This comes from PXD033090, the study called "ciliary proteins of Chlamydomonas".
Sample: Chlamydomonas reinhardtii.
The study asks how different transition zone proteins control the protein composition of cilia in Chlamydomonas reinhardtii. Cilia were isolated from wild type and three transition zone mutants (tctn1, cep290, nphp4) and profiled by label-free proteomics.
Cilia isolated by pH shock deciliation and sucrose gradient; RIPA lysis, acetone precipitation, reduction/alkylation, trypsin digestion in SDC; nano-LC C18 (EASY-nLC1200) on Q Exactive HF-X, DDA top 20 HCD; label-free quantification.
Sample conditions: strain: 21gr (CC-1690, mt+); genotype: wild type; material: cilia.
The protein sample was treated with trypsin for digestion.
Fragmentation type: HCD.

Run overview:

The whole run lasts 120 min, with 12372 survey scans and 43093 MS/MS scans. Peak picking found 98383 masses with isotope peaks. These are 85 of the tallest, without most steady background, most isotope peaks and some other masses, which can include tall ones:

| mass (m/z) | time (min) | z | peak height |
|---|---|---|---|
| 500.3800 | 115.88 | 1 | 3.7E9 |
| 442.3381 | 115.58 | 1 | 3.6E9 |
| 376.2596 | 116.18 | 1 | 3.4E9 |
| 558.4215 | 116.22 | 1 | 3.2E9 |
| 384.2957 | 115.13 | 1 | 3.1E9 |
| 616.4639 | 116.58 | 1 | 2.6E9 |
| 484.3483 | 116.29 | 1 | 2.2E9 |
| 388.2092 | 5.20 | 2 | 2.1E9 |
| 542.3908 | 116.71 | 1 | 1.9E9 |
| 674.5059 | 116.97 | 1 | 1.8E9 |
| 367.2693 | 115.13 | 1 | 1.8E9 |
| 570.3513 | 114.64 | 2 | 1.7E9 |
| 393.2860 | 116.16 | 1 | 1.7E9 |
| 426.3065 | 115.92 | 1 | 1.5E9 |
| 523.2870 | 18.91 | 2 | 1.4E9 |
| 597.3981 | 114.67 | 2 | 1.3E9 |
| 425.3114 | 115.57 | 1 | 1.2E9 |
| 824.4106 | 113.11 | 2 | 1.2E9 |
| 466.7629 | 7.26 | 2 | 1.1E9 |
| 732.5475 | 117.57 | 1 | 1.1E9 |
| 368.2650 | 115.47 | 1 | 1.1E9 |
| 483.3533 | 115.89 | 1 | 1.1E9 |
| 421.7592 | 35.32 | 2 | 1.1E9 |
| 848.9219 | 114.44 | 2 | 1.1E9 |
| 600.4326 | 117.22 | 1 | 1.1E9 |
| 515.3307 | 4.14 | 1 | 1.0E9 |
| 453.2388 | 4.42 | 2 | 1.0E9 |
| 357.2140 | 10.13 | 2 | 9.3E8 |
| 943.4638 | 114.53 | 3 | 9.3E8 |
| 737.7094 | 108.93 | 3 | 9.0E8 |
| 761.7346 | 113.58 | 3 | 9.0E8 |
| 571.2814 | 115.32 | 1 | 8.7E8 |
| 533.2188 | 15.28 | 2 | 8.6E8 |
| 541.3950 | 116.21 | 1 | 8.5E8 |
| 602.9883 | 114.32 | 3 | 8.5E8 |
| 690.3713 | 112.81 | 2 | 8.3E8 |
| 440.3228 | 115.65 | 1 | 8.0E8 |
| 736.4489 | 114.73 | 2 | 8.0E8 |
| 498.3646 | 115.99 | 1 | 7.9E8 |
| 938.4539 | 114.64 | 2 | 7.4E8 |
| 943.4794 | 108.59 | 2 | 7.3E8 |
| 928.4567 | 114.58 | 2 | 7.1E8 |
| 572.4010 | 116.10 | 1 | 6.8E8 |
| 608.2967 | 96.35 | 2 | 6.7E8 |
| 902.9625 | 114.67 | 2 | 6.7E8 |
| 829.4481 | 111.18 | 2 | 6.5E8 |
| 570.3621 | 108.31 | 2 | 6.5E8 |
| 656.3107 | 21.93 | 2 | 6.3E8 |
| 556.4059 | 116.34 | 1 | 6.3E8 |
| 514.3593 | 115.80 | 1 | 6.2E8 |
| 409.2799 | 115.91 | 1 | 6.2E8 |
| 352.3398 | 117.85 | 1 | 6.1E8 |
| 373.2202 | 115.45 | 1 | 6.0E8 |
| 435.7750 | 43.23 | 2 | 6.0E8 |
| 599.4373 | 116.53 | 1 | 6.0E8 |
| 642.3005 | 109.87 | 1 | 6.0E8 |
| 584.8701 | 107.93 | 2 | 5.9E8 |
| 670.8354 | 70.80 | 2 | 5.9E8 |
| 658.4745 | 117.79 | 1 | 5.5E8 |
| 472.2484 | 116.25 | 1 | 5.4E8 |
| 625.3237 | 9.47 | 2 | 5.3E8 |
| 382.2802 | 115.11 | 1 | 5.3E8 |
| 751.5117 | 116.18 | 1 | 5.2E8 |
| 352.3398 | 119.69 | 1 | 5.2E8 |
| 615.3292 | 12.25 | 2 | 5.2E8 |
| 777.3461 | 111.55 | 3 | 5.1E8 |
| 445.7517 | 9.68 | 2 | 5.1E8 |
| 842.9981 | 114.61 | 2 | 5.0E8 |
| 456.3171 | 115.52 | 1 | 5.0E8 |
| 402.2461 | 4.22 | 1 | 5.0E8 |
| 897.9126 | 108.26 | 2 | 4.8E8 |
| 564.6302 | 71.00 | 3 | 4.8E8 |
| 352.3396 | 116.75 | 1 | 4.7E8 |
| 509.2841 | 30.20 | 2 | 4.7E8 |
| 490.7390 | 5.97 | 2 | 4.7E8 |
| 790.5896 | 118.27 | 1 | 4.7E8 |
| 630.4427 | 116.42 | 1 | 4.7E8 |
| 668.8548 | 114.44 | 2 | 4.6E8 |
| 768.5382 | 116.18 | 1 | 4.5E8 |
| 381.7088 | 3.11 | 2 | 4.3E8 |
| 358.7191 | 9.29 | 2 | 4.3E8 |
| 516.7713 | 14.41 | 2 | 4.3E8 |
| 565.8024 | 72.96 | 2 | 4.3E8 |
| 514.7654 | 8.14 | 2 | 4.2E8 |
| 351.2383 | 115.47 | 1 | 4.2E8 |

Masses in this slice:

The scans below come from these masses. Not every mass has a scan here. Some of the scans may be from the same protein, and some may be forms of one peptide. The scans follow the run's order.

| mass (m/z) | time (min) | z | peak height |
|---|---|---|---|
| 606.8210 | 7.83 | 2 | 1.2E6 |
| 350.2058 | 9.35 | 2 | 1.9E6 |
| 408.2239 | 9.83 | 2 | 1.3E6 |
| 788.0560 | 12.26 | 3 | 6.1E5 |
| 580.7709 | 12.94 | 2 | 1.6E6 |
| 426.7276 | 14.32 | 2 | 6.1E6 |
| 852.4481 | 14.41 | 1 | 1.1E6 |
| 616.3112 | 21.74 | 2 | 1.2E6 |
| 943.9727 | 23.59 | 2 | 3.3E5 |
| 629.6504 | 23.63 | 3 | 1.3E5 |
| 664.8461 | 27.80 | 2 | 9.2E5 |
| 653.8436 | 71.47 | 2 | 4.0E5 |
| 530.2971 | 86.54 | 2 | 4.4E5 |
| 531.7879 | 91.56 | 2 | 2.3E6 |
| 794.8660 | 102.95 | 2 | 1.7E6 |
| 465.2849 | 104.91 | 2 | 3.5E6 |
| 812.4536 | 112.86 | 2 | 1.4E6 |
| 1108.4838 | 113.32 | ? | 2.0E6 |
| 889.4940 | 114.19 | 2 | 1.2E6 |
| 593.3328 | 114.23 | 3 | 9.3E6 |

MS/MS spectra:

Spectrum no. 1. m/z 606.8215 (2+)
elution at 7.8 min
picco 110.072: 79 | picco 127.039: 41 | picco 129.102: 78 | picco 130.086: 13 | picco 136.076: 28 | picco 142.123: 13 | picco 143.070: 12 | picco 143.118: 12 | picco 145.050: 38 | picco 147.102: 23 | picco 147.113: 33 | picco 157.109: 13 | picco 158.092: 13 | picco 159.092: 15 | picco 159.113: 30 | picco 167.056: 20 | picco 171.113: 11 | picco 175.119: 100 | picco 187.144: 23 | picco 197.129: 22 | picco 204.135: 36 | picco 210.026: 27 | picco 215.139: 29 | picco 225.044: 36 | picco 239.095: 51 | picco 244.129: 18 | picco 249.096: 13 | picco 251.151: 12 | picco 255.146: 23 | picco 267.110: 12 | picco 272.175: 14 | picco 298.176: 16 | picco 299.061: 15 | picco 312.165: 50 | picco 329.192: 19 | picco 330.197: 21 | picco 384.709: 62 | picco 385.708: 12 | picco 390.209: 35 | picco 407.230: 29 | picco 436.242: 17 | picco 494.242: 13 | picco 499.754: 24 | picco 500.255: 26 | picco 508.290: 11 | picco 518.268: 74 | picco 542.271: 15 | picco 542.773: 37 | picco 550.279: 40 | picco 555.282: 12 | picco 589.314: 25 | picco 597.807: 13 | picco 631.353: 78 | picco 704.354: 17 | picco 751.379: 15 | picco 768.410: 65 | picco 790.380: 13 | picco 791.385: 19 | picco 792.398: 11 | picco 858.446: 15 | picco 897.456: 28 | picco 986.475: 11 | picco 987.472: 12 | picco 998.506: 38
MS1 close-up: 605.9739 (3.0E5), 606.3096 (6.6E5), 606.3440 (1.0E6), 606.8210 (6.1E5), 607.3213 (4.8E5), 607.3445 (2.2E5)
Proposed peptide: LTTEHLQGSAR, 0.99
Protein: Uncharacterized protein (CHLRE_01g029800v5, A0A2K3E6P4)
What each peak is: 175.119 -> y1; 390.209 -> y4; 518.268 -> y5; 631.353 -> y6; 768.410 -> y7; 384.709 -> y7²⁺; 897.456 -> y8; 998.506 -> y9; 499.754 -> y9²⁺; 550.279 -> y10²⁺; 215.139 -> b2; 157.109 -> y1-H2O; 158.092 -> y1-NH3; 500.255 -> y5-H2O; 751.379 -> y7-NH3; 197.129 -> b2-H2O; 298.176 -> b3-H2O; 187.144 -> a2; 249.096 -> EH-H2O internal; 251.151 -> HL internal; 267.110 -> EH internal; 110.072 -> imm(H)

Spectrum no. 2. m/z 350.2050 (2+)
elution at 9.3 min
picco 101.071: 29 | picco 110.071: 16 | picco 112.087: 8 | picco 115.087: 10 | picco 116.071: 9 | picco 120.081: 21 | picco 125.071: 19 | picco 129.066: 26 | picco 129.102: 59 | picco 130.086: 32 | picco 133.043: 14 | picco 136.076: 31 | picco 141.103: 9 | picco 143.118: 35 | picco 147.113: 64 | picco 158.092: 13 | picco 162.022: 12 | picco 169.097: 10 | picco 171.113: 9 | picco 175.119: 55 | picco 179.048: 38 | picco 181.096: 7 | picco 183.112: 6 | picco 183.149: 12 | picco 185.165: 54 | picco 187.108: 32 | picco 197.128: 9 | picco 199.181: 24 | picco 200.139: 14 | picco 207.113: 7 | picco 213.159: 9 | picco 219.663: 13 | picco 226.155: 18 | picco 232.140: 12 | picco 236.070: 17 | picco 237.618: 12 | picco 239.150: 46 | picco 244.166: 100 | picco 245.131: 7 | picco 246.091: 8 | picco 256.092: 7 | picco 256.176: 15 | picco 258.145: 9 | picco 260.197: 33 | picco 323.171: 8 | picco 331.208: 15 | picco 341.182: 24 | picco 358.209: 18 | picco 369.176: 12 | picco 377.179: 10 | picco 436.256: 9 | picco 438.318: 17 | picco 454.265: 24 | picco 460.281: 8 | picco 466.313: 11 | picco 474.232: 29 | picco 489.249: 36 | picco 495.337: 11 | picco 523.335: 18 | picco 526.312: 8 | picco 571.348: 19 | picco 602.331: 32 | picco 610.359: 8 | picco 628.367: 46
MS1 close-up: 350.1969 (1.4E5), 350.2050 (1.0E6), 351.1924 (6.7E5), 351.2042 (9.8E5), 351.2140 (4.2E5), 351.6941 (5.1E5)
Proposed peptide: none found

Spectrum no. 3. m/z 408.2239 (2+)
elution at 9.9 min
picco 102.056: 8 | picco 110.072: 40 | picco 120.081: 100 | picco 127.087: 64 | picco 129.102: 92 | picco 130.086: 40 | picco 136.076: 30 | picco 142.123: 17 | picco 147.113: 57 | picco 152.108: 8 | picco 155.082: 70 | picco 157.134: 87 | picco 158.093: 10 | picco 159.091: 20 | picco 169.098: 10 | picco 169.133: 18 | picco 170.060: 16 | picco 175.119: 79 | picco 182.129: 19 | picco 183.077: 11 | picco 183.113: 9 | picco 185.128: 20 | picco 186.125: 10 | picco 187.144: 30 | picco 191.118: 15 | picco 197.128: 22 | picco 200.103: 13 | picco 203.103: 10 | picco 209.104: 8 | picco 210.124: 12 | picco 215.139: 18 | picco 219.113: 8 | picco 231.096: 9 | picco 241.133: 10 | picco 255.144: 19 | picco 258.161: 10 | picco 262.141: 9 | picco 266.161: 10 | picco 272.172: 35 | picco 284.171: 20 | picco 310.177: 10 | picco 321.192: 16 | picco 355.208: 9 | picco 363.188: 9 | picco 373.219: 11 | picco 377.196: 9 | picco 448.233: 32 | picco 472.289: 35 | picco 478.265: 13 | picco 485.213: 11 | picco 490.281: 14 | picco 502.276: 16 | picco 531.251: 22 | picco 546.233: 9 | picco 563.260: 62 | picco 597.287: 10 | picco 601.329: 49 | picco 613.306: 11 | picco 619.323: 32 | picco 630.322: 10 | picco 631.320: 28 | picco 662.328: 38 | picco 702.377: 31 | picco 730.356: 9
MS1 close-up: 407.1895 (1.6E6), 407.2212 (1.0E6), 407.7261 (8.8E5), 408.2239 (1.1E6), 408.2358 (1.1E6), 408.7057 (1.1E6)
Proposed peptide: ALEFAHK, 0.99
Protein: Central apparatus associated protein C1a-32 (CHLRE_09g389282v5, Q45QX5)
What each peak is: 147.113 -> y1; 284.171 -> y2; 355.208 -> y3; 502.276 -> y4; 631.320 -> y5; 185.128 -> b2; 129.102 -> y1-H2O; 130.086 -> y1-NH3; 266.161 -> y2-H2O; 613.306 -> y5-H2O; 157.134 -> a2; 485.213 -> EFAH internal; 102.056 -> imm(E); 110.072 -> imm(H); 120.081 -> imm(F)

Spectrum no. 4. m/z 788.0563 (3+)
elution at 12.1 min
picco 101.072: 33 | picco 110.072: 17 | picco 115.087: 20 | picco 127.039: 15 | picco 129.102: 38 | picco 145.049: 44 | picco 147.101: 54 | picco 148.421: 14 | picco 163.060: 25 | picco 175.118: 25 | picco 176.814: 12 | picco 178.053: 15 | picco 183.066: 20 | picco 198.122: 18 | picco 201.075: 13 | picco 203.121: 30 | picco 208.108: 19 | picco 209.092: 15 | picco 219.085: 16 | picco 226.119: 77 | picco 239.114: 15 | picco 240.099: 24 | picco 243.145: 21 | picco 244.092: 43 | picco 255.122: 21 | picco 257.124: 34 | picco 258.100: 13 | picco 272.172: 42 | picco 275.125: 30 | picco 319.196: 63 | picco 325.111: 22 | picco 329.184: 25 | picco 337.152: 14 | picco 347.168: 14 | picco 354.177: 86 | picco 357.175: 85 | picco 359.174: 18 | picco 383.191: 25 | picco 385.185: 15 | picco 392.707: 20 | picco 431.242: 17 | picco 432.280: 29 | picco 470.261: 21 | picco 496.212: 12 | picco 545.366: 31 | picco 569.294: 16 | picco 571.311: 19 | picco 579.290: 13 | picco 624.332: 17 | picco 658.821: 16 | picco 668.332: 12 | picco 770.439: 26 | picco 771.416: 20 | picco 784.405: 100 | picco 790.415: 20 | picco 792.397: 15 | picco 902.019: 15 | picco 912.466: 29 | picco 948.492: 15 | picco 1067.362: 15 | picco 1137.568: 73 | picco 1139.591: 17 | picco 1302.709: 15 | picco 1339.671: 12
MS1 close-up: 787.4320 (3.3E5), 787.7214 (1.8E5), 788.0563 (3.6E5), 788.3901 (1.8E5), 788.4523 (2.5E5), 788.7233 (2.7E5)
Proposed peptide: MVQQQQQPQQPQQPQQQQR picked at isotope +1, 0.85
Protein: Uncharacterized protein (CHLRE_01g029800v5, A0A2K3E6P4)
What each peak is: 175.118 -> y1; 431.242 -> y3; 784.405 -> y6; 392.707 -> y6²⁺; 912.466 -> y7; 1137.568 -> y9; 569.294 -> y9²⁺; 668.332 -> y16³⁺; 359.174 -> b3; 203.121 -> a2; 101.072 -> imm(Q)

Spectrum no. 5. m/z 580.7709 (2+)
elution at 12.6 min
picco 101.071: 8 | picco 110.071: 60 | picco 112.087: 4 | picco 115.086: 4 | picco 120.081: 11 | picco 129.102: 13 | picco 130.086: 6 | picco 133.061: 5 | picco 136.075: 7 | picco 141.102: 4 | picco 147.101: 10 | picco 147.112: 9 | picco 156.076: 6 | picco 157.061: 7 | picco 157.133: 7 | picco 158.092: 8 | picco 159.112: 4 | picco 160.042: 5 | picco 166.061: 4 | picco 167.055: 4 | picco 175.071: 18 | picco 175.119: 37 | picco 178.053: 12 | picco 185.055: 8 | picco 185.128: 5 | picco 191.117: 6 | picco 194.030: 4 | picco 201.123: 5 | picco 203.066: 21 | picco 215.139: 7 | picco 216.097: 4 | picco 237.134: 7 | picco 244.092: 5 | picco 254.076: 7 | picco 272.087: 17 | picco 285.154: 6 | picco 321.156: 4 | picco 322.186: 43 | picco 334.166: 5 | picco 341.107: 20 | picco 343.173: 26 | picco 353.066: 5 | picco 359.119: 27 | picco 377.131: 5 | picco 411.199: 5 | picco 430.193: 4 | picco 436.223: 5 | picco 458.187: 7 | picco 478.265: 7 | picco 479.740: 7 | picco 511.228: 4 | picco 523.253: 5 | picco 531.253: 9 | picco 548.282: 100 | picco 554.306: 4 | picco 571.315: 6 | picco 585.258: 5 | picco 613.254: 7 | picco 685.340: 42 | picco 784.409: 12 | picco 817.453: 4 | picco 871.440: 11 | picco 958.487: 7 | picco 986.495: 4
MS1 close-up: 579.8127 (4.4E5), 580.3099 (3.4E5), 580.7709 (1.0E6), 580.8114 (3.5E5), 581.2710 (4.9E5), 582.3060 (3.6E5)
Proposed peptide: DSSSVHPEFR, 0.99
Protein: AAA+ ATPase domain-containing protein (CHLRE_14g627576v5, A0A2K3CYE9)
What each peak is: 175.119 -> y1; 322.186 -> y2; 548.282 -> y4; 685.340 -> y5; 343.173 -> y5²⁺; 784.409 -> y6; 871.440 -> y7; 436.223 -> y7²⁺; 479.740 -> y8²⁺; 523.253 -> y9²⁺; 203.066 -> b2; 377.131 -> b4; 613.254 -> b6; 158.092 -> y1-NH3; 531.253 -> y4-NH3; 334.166 -> y5-H2O²⁺; 185.055 -> b2-H2O; 272.087 -> b3-H2O; 359.119 -> b4-H2O; 458.187 -> b5-H2O; 175.071 -> a2; 585.258 -> a6; 237.134 -> VH internal; 411.199 -> SSVH internal; 511.228 -> HPEF internal; 110.071 -> imm(H); 112.087 -> imm(R-NH3); 120.081 -> imm(F)

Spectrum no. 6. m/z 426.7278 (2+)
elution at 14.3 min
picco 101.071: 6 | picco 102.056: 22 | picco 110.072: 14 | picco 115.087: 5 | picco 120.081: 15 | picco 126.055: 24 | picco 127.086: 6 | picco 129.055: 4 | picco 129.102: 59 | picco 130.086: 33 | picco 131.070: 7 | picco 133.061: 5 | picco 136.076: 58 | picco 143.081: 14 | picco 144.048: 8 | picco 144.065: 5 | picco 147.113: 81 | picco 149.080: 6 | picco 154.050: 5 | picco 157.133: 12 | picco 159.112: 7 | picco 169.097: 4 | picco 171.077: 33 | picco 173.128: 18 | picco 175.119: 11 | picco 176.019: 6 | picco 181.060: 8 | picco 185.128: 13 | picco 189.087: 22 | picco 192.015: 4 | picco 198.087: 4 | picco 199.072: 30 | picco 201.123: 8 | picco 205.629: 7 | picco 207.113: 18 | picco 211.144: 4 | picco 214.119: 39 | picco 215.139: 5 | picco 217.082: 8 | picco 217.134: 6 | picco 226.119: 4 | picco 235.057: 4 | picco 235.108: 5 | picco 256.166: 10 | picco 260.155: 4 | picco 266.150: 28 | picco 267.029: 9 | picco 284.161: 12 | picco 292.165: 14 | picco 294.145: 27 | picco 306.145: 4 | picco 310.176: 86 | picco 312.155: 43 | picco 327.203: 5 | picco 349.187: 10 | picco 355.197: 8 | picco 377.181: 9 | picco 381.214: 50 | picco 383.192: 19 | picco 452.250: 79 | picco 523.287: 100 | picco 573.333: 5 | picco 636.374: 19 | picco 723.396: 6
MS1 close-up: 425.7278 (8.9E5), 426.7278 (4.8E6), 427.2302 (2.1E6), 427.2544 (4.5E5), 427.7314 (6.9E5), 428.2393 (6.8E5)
Proposed peptide: ESLAAAYK, 0.99
Protein: Central apparatus associated protein C1a-32 (CHLRE_09g389282v5, Q45QX5)
What each peak is: 147.113 -> y1; 310.176 -> y2; 381.214 -> y3; 452.250 -> y4; 523.287 -> y5; 636.374 -> y6; 723.396 -> y7; 217.082 -> b2; 129.102 -> y1-H2O; 130.086 -> y1-NH3; 292.165 -> y2-H2O; 199.072 -> b2-H2O; 312.155 -> b3-H2O; 383.192 -> b4-H2O; 102.056 -> a1; 189.087 -> a2; 115.087 -> AA-CO internal; 143.081 -> AA internal; 157.133 -> LA-CO internal; 173.128 -> SL-CO internal; 185.128 -> LA internal; 201.123 -> SL internal; 207.113 -> AY-CO internal; 214.119 -> AAA internal; 235.108 -> AY internal; 256.166 -> LAA internal; 306.145 -> AAY internal; 327.203 -> LAAA internal; 377.181 -> AAAY internal; 136.076 -> imm(Y)

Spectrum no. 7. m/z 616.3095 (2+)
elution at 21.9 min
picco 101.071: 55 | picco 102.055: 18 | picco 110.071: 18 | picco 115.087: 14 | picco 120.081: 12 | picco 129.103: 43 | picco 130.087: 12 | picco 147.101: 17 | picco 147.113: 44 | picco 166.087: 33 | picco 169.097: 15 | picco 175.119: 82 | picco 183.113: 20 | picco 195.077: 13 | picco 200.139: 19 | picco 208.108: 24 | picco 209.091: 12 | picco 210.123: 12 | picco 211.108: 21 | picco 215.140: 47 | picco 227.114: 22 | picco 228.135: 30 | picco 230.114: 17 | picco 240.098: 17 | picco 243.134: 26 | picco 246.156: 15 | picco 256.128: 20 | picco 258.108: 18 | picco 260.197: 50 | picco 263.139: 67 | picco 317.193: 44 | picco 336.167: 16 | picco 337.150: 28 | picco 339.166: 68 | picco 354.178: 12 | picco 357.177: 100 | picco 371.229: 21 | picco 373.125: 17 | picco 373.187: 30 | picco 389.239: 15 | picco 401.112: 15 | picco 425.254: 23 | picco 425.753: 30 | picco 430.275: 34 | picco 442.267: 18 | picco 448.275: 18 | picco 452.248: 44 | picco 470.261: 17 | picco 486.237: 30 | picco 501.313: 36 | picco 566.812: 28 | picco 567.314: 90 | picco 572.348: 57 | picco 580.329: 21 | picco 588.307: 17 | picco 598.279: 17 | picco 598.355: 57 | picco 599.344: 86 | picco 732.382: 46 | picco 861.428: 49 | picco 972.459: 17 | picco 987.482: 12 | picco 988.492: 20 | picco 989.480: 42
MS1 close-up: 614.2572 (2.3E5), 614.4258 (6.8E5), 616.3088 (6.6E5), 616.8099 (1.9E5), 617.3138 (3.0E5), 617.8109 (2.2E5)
Proposed peptide: LEQEC[Carbamidomethyl]AAIAAR, 0.99
Protein: Uncharacterized protein (CHLRE_01g029800v5, A0A2K3E6P4)
What each peak is: 175.119 -> y1; 246.156 -> y2; 317.193 -> y3; 430.275 -> y4; 501.313 -> y5; 572.348 -> y6; 732.382 -> y7; 861.428 -> y8; 989.480 -> y9; 243.134 -> b2; 972.459 -> y9-NH3; 486.237 -> y9-H2O²⁺; 215.140 -> a2; 101.071 -> imm(Q); 102.055 -> imm(E)

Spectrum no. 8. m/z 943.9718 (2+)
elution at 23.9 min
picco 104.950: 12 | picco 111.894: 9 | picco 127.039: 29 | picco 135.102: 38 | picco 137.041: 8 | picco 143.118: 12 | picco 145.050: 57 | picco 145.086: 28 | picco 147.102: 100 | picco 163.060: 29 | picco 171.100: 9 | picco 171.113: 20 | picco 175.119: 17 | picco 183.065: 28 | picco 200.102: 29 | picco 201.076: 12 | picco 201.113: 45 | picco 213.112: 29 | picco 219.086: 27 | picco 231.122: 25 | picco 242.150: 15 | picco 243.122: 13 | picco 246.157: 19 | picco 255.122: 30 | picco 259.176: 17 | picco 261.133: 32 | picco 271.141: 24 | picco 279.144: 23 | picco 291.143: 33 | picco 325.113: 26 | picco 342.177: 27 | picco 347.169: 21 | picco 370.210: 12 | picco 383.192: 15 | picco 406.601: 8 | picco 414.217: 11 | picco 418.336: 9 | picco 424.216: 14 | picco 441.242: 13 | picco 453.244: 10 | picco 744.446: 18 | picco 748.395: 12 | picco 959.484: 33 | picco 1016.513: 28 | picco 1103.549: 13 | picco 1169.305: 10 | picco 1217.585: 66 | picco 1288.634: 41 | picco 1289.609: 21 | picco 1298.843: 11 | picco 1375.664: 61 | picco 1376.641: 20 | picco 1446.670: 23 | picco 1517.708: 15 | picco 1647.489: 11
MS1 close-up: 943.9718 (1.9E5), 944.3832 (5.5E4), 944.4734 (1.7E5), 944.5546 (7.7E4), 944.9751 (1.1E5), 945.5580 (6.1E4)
Proposed peptide: VAAQAASAGGSGPGGGSGSLTAR, 0.99
Protein: Uncharacterized protein (CHLRE_13g562100v5, A0A2K3CZ02)
What each peak is: 175.119 -> y1; 246.157 -> y2; 748.395 -> y8; 959.484 -> y11; 1016.513 -> y12; 1103.549 -> y13; 1217.585 -> y15; 1288.634 -> y16; 1375.664 -> y17; 1517.708 -> y19; 171.113 -> b2; 242.150 -> b3; 370.210 -> b4; 441.242 -> b5; 424.216 -> b5-NH3; 143.118 -> a2; 271.141 -> AAQ internal; 342.177 -> AAQA internal

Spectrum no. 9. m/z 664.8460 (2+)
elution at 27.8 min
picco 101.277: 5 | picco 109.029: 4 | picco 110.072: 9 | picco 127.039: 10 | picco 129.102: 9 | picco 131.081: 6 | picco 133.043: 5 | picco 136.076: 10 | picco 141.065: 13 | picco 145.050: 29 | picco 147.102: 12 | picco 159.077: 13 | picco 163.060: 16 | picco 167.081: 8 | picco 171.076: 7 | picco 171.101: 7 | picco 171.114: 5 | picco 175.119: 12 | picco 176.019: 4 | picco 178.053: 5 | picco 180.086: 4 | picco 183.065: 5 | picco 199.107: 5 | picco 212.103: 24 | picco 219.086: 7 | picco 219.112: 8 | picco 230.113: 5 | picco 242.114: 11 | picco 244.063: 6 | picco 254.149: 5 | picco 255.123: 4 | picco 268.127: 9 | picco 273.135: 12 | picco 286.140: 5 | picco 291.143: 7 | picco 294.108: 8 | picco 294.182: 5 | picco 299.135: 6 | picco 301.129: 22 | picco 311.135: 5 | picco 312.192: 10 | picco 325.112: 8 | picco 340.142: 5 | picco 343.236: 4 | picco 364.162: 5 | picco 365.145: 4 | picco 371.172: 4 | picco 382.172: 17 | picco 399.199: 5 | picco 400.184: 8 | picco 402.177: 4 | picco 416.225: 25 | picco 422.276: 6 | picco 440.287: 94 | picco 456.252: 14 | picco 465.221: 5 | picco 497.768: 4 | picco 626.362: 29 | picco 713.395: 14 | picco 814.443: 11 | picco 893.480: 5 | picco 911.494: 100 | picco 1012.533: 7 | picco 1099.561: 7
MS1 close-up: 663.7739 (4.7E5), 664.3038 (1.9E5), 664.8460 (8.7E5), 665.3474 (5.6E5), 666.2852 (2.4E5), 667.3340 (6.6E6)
Proposed peptide: GTASTPTSPLPGSR, 0.99
Protein: Uncharacterized protein (CHLRE_13g562100v5, A0A2K3CZ02)
What each peak is: 175.119 -> y1; 416.225 -> y4; 626.362 -> y6; 713.395 -> y7; 814.443 -> y8; 911.494 -> y9; 456.252 -> y9²⁺; 1012.533 -> y10; 159.077 -> b2; 230.113 -> b3; 399.199 -> y4-NH3; 893.480 -> y9-H2O; 497.768 -> y10-H2O²⁺; 141.065 -> b2-H2O; 212.103 -> b3-H2O; 299.135 -> b4-H2O; 400.184 -> b5-H2O; 131.081 -> a2; 171.114 -> TP-CO internal; 199.107 -> TP internal; 242.114 -> PGS internal; 268.127 -> STP-H2O internal; 286.140 -> STP internal

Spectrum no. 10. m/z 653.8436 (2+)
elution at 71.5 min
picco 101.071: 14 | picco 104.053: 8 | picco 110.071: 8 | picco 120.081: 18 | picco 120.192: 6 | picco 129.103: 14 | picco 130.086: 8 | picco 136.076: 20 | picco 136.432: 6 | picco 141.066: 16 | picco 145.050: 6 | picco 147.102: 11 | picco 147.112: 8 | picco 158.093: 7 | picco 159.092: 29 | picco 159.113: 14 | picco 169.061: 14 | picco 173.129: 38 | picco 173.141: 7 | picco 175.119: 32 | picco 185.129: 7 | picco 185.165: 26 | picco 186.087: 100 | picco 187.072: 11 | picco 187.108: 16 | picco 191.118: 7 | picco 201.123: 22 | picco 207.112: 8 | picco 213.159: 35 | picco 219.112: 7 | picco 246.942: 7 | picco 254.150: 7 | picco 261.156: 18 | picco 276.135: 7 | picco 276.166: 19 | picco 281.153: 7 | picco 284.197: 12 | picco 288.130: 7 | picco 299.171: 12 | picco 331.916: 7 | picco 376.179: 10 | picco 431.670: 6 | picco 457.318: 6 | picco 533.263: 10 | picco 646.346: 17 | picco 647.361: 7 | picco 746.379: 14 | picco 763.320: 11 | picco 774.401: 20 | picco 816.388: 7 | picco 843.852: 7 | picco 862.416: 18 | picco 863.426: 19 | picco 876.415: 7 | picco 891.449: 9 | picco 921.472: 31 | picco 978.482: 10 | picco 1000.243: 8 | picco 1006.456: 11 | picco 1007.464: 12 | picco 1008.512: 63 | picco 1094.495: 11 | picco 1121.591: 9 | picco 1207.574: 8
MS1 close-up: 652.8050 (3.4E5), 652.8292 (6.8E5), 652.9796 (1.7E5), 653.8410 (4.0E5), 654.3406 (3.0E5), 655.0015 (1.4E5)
Proposed peptide: ANISFQLQETR, 0.99
Protein: AAA+ ATPase domain-containing protein (CHLRE_14g627576v5, A0A2K3CYE9)
What each peak is: 175.119 -> y1; 276.166 -> y2; 646.346 -> y5; 921.472 -> y7; 1008.512 -> y8; 1121.591 -> y9; 186.087 -> b2; 299.171 -> b3; 533.263 -> b5; 774.401 -> b7; 169.061 -> b2-NH3; 158.093 -> a2; 101.071 -> imm(Q); 120.081 -> imm(F)

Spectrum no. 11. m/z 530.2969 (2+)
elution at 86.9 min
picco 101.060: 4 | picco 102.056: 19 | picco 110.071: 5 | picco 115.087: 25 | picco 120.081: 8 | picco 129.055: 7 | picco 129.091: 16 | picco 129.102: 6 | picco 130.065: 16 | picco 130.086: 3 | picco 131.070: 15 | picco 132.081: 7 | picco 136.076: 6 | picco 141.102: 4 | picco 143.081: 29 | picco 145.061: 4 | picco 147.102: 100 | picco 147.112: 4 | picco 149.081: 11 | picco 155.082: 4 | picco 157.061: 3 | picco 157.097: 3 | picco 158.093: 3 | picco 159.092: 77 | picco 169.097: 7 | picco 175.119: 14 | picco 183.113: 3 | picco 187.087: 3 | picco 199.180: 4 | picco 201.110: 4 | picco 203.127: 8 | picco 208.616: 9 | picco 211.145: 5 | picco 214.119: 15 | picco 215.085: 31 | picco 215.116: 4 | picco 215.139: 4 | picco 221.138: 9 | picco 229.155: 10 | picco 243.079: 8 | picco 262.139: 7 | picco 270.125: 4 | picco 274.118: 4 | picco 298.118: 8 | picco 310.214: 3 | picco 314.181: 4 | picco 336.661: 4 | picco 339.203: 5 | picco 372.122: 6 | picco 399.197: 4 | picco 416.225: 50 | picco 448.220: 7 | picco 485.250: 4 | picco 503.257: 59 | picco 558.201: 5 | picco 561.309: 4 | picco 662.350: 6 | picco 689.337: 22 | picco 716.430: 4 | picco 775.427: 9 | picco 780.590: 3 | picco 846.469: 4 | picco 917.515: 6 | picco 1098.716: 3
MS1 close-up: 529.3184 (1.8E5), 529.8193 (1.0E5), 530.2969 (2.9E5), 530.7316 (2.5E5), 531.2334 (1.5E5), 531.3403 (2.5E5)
Proposed peptide: AAAALTLWDK, 0.99
Protein: Uncharacterized protein (CHLRE_01g029800v5, A0A2K3E6P4)
What each peak is: 147.112 -> y1; 262.139 -> y2; 448.220 -> y3; 561.309 -> y4; 662.350 -> y5; 775.427 -> y6; 846.469 -> y7; 917.515 -> y8; 143.081 -> b2; 214.119 -> b3; 129.102 -> y1-H2O; 130.086 -> y1-NH3; 115.087 -> a2; 159.092 -> imm(W)

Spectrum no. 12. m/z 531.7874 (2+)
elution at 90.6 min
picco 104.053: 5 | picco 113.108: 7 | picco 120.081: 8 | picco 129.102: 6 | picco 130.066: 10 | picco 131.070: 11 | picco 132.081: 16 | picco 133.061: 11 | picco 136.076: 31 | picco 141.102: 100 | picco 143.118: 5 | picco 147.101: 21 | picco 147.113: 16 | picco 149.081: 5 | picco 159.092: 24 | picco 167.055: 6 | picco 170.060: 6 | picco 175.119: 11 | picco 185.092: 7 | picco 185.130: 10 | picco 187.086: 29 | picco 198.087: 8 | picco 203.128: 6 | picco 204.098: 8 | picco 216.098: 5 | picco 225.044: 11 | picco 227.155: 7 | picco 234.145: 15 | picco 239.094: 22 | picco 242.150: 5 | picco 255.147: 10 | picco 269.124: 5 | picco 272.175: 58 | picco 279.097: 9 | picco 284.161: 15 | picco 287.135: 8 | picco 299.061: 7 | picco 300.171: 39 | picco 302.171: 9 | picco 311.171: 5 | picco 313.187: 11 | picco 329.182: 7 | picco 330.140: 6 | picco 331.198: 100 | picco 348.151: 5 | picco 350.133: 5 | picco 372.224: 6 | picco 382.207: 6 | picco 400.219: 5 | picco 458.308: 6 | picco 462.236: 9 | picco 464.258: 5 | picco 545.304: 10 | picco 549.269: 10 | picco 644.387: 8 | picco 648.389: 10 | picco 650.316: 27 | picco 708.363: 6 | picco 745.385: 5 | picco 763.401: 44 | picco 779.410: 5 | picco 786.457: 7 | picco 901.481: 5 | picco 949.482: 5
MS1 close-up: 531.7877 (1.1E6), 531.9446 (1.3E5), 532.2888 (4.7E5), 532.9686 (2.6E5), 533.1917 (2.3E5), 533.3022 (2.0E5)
Proposed peptide: LWLTSMPSK, 0.99
Protein: AAA+ ATPase domain-containing protein (CHLRE_14g627576v5, A0A2K3CYE9)
What each peak is: 147.113 -> y1; 234.145 -> y2; 331.198 -> y3; 462.236 -> y4; 549.269 -> y5; 650.316 -> y6; 763.401 -> y7; 382.207 -> y7²⁺; 949.482 -> y8; 300.171 -> b2; 129.102 -> y1-H2O; 313.187 -> y3-H2O; 745.385 -> y7-H2O; 272.175 -> a2; 185.092 -> PS internal; 284.161 -> LTS-H2O internal; 302.171 -> LTS internal; 104.053 -> imm(M); 159.092 -> imm(W)

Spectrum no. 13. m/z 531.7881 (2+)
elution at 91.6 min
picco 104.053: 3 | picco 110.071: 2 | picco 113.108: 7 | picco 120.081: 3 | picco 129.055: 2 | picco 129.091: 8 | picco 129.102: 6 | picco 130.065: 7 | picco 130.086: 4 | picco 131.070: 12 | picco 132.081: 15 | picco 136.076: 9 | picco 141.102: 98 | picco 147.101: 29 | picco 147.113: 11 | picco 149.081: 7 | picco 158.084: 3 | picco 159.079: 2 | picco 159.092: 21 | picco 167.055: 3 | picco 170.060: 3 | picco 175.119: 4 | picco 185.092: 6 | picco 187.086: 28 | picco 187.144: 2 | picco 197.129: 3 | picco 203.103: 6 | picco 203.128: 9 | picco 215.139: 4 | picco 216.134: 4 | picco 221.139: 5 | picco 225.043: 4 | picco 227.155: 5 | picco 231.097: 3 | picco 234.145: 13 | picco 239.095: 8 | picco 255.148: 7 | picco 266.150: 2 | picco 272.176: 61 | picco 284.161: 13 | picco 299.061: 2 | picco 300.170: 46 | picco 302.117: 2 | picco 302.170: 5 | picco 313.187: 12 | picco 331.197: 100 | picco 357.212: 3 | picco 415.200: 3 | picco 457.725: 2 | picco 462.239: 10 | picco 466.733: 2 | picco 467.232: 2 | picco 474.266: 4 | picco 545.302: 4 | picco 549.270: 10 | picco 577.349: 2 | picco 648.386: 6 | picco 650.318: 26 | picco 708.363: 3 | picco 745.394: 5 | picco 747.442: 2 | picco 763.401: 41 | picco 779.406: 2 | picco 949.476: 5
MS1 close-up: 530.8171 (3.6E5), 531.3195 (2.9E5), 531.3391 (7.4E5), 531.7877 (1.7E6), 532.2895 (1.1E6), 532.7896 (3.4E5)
Same precursor as scan 12. Recurring here: scan 12's y1, y2, y3, y4, y5, y6, y7 and y8.
Proposed peptide: LWLTSMPSK, 0.99
Protein: AAA+ ATPase domain-containing protein (CHLRE_14g627576v5, A0A2K3CYE9)
What each peak is: 147.113 -> y1; 234.145 -> y2; 331.197 -> y3; 462.239 -> y4; 549.270 -> y5; 650.318 -> y6; 763.401 -> y7; 949.476 -> y8; 300.170 -> b2; 129.102 -> y1-H2O; 130.086 -> y1-NH3; 216.134 -> y2-H2O; 313.187 -> y3-H2O; 745.394 -> y7-H2O; 466.733 -> y8-NH3²⁺; 272.176 -> a2; 185.092 -> PS internal; 187.144 -> LT-CO internal; 197.129 -> LT-H2O internal; 215.139 -> LT internal; 284.161 -> LTS-H2O internal; 302.170 -> LTS internal; 104.053 -> imm(M); 159.092 -> imm(W); 467.232 -> y8-NH3²⁺ iso1

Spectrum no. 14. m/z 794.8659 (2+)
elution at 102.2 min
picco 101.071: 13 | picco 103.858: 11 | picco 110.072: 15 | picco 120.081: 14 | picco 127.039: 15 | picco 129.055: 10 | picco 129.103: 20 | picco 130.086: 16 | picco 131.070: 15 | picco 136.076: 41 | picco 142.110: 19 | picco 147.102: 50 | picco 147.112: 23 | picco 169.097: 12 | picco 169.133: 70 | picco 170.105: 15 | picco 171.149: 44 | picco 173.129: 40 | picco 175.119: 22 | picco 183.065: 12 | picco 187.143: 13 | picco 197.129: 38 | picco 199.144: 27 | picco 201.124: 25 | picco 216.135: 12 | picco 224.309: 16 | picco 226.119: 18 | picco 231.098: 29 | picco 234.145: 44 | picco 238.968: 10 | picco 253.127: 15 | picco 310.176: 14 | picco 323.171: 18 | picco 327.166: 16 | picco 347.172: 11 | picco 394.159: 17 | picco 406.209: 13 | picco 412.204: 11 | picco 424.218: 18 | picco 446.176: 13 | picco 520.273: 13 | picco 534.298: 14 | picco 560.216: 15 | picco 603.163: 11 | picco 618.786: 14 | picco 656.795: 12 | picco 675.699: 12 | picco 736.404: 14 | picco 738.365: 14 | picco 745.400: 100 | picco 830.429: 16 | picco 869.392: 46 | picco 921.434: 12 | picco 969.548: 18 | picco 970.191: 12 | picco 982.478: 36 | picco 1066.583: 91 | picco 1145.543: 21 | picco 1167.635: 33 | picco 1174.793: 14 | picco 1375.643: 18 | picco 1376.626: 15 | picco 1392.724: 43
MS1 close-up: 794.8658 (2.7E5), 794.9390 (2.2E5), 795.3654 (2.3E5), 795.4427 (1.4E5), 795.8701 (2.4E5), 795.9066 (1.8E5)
Proposed peptide: unknown

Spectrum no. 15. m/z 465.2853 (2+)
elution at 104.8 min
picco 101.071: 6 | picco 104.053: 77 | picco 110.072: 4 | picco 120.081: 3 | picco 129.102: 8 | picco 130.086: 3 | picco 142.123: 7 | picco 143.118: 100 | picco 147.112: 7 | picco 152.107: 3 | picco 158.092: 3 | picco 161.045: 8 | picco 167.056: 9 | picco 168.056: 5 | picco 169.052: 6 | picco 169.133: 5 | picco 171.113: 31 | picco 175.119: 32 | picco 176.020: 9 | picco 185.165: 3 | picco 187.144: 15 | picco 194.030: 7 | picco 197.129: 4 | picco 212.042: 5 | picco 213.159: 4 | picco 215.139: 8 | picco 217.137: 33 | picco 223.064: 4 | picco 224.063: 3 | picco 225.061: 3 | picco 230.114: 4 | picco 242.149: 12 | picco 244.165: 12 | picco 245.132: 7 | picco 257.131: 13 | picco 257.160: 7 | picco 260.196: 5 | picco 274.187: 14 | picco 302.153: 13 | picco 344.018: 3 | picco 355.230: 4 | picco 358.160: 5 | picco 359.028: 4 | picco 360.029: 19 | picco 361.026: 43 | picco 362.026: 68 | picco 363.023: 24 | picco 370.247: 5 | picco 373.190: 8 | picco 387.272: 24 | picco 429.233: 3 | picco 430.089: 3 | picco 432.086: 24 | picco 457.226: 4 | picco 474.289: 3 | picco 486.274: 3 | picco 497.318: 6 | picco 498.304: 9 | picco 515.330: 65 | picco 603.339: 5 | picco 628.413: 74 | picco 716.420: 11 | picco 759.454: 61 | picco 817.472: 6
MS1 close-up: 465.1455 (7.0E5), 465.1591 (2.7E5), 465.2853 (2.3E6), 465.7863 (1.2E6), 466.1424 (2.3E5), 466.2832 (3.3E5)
Proposed peptide: GLMLQLVR, 0.99
Protein: Central apparatus associated protein C1a-32 (CHLRE_09g389282v5, Q45QX5)
What each peak is: 175.119 -> y1; 274.187 -> y2; 387.272 -> y3; 515.330 -> y4; 628.413 -> y5; 759.454 -> y6; 171.113 -> b2; 302.153 -> b3; 158.092 -> y1-NH3; 257.160 -> y2-NH3; 370.247 -> y3-NH3; 497.318 -> y4-H2O; 498.304 -> y4-NH3; 143.118 -> a2; 185.165 -> LV-CO internal; 213.159 -> LV internal; 217.137 -> LM-CO internal; 242.149 -> LQ internal; 245.132 -> LM internal; 373.190 -> MLQ internal; 486.274 -> LMLQ internal; 101.071 -> imm(Q); 104.053 -> imm(M)

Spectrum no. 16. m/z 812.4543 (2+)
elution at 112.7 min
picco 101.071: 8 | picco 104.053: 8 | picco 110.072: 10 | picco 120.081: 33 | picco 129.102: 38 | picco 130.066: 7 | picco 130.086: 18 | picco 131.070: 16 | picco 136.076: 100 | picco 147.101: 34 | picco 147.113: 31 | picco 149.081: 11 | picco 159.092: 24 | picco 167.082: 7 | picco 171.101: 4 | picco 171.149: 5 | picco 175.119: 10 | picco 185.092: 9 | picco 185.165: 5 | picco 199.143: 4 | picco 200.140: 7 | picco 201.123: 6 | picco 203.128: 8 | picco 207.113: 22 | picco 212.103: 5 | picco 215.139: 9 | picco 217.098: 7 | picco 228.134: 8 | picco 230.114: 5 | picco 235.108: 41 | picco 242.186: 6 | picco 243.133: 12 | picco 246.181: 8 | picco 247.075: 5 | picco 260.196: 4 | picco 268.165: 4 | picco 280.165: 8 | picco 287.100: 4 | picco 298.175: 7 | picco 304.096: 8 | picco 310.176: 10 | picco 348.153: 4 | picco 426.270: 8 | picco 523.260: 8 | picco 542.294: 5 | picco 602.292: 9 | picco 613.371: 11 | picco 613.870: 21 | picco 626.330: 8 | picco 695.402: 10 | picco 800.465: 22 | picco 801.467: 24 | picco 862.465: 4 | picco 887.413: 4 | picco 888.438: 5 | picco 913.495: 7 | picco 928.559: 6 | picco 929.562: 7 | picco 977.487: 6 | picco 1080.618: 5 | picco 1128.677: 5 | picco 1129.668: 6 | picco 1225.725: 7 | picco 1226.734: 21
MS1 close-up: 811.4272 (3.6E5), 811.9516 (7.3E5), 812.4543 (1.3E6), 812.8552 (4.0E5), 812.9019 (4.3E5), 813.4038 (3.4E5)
Proposed peptide: YAYPSLKPLASWVK picked at isotope +1, 0.99
Protein: AAA+ ATPase domain-containing protein (CHLRE_14g627576v5, A0A2K3CYE9)
What each peak is: 147.113 -> y1; 246.181 -> y2; 800.465 -> y7; 928.559 -> y8; 1128.677 -> y10; 1225.725 -> y11; 613.371 -> y11²⁺; 235.108 -> b2; 129.102 -> y1-H2O; 130.086 -> y1-NH3; 217.098 -> b2-H2O; 207.113 -> a2; 280.165 -> PSL-H2O internal; 298.175 -> PSL internal; 348.153 -> YPS internal; 426.270 -> PSLK internal; 136.076 -> imm(Y); 159.092 -> imm(W); 613.870 -> y11²⁺ iso1; 801.467 -> y7 iso1; 929.562 -> y8 iso1; 1226.734 -> y11 iso1

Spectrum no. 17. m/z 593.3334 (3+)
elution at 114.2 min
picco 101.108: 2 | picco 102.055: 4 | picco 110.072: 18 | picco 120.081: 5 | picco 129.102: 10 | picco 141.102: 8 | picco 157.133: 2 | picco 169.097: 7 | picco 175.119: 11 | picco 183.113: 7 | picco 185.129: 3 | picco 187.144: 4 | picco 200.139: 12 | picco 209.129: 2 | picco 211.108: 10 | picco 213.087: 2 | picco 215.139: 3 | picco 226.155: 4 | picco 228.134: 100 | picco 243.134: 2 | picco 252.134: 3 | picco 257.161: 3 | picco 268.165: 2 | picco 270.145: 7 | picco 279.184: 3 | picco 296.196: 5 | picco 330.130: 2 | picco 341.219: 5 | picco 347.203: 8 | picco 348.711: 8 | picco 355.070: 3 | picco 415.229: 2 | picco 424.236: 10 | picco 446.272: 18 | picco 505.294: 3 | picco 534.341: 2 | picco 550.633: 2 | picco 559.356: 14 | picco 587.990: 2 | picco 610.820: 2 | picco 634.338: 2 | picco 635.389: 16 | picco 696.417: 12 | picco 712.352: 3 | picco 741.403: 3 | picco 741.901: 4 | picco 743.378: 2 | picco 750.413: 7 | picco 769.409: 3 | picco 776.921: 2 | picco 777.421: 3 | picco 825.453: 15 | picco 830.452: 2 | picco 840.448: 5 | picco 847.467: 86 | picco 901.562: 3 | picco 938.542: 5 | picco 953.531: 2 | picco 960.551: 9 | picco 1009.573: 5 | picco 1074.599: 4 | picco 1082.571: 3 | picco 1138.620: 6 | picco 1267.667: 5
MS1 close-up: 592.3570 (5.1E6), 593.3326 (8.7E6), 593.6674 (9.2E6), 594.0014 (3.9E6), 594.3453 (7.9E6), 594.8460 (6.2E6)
Proposed peptide: KPATLEEAIEHLVATR, 0.99
Protein: Central apparatus associated protein C1a-32 (CHLRE_09g389282v5, Q45QX5)
What each peak is: 175.119 -> y1; 347.203 -> y3; 446.272 -> y4; 559.356 -> y5; 696.417 -> y6; 348.711 -> y6²⁺; 825.453 -> y7; 938.542 -> y8; 1009.573 -> y9; 505.294 -> y9²⁺; 1138.620 -> y10; 1267.667 -> y11; 634.338 -> y11²⁺; 741.403 -> y13²⁺; 776.921 -> y14²⁺; 550.633 -> y15³⁺; 226.155 -> b2; 769.409 -> b7; 840.448 -> b8; 953.531 -> b9; 1082.571 -> b10; 209.129 -> b2-NH3; 279.184 -> b3-H2O; 101.108 -> a1; 252.134 -> PAT-H2O internal; 270.145 -> PAT internal; 330.130 -> EEA internal; 102.055 -> imm(E); 110.072 -> imm(H); 741.901 -> y13²⁺ iso1; 777.421 -> y14²⁺ iso1

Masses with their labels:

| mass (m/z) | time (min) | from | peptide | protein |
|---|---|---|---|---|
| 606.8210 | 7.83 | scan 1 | LTTEHLQGSAR | Uncharacterized protein (A0A2K3E6P4) |
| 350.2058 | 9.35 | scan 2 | unassigned | - |
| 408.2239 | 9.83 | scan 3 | ALEFAHK | Central apparatus associated protein C1a-32 (Q45QX5) |
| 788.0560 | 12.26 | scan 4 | MVQQQQQPQQPQQPQQQQR picked at isotope +1 | Uncharacterized protein (A0A2K3E6P4) |
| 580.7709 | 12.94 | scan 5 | DSSSVHPEFR | AAA+ ATPase domain-containing protein (A0A2K3CYE9) |
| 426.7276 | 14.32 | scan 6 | ESLAAAYK | Central apparatus associated protein C1a-32 (Q45QX5) |
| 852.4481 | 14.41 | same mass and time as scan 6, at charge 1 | ESLAAAYK | Central apparatus associated protein C1a-32 (Q45QX5) |
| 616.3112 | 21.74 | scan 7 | LEQEC[Carbamidomethyl]AAIAAR | Uncharacterized protein (A0A2K3E6P4) |
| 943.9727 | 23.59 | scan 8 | VAAQAASAGGSGPGGGSGSLTAR | Uncharacterized protein (A0A2K3CZ02) |
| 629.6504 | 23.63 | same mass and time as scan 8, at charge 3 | VAAQAASAGGSGPGGGSGSLTAR | Uncharacterized protein (A0A2K3CZ02) |
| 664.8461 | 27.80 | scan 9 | GTASTPTSPLPGSR | Uncharacterized protein (A0A2K3CZ02) |
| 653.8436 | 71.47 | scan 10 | ANISFQLQETR | AAA+ ATPase domain-containing protein (A0A2K3CYE9) |
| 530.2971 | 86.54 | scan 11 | AAAALTLWDK | Uncharacterized protein (A0A2K3E6P4) |
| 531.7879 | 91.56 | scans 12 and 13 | LWLTSMPSK | AAA+ ATPase domain-containing protein (A0A2K3CYE9) |
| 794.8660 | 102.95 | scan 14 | unassigned | - |
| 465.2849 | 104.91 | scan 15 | GLMLQLVR | Central apparatus associated protein C1a-32 (Q45QX5) |
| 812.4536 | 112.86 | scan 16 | YAYPSLKPLASWVK picked at isotope +1 | AAA+ ATPase domain-containing protein (A0A2K3CYE9) |
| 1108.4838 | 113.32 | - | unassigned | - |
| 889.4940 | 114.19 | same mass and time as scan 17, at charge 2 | KPATLEEAIEHLVATR | Central apparatus associated protein C1a-32 (Q45QX5) |
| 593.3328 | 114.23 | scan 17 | KPATLEEAIEHLVATR | Central apparatus associated protein C1a-32 (Q45QX5) |

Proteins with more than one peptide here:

- Scans 1, 4, 7 and 11: 4 peptides of Uncharacterized protein (CHLRE_01g029800v5, A0A2K3E6P4). These scans cover residues 48-57, 85-95, 468-478 and 798-816 of its 963 residues.
- Scans 3, 6, 15 and 17: 4 peptides of Central apparatus associated protein C1a-32 (CHLRE_09g389282v5, Q45QX5). These scans cover residues 57-63, 100-107, 228-243 and 249-256 of its 286 residues.
- Scans 5, 10, 12, 13 and 16: 4 peptides of AAA+ ATPase domain-containing protein (CHLRE_14g627576v5, A0A2K3CYE9). These scans cover residues 3660-3678, 3864-3874 and 3994-4007 of its 4191 residues.
- Scans 8 and 9: 2 peptides of Uncharacterized protein (CHLRE_13g562100v5, A0A2K3CZ02). These scans cover residues 238-251 and 381-403 of its 448 residues.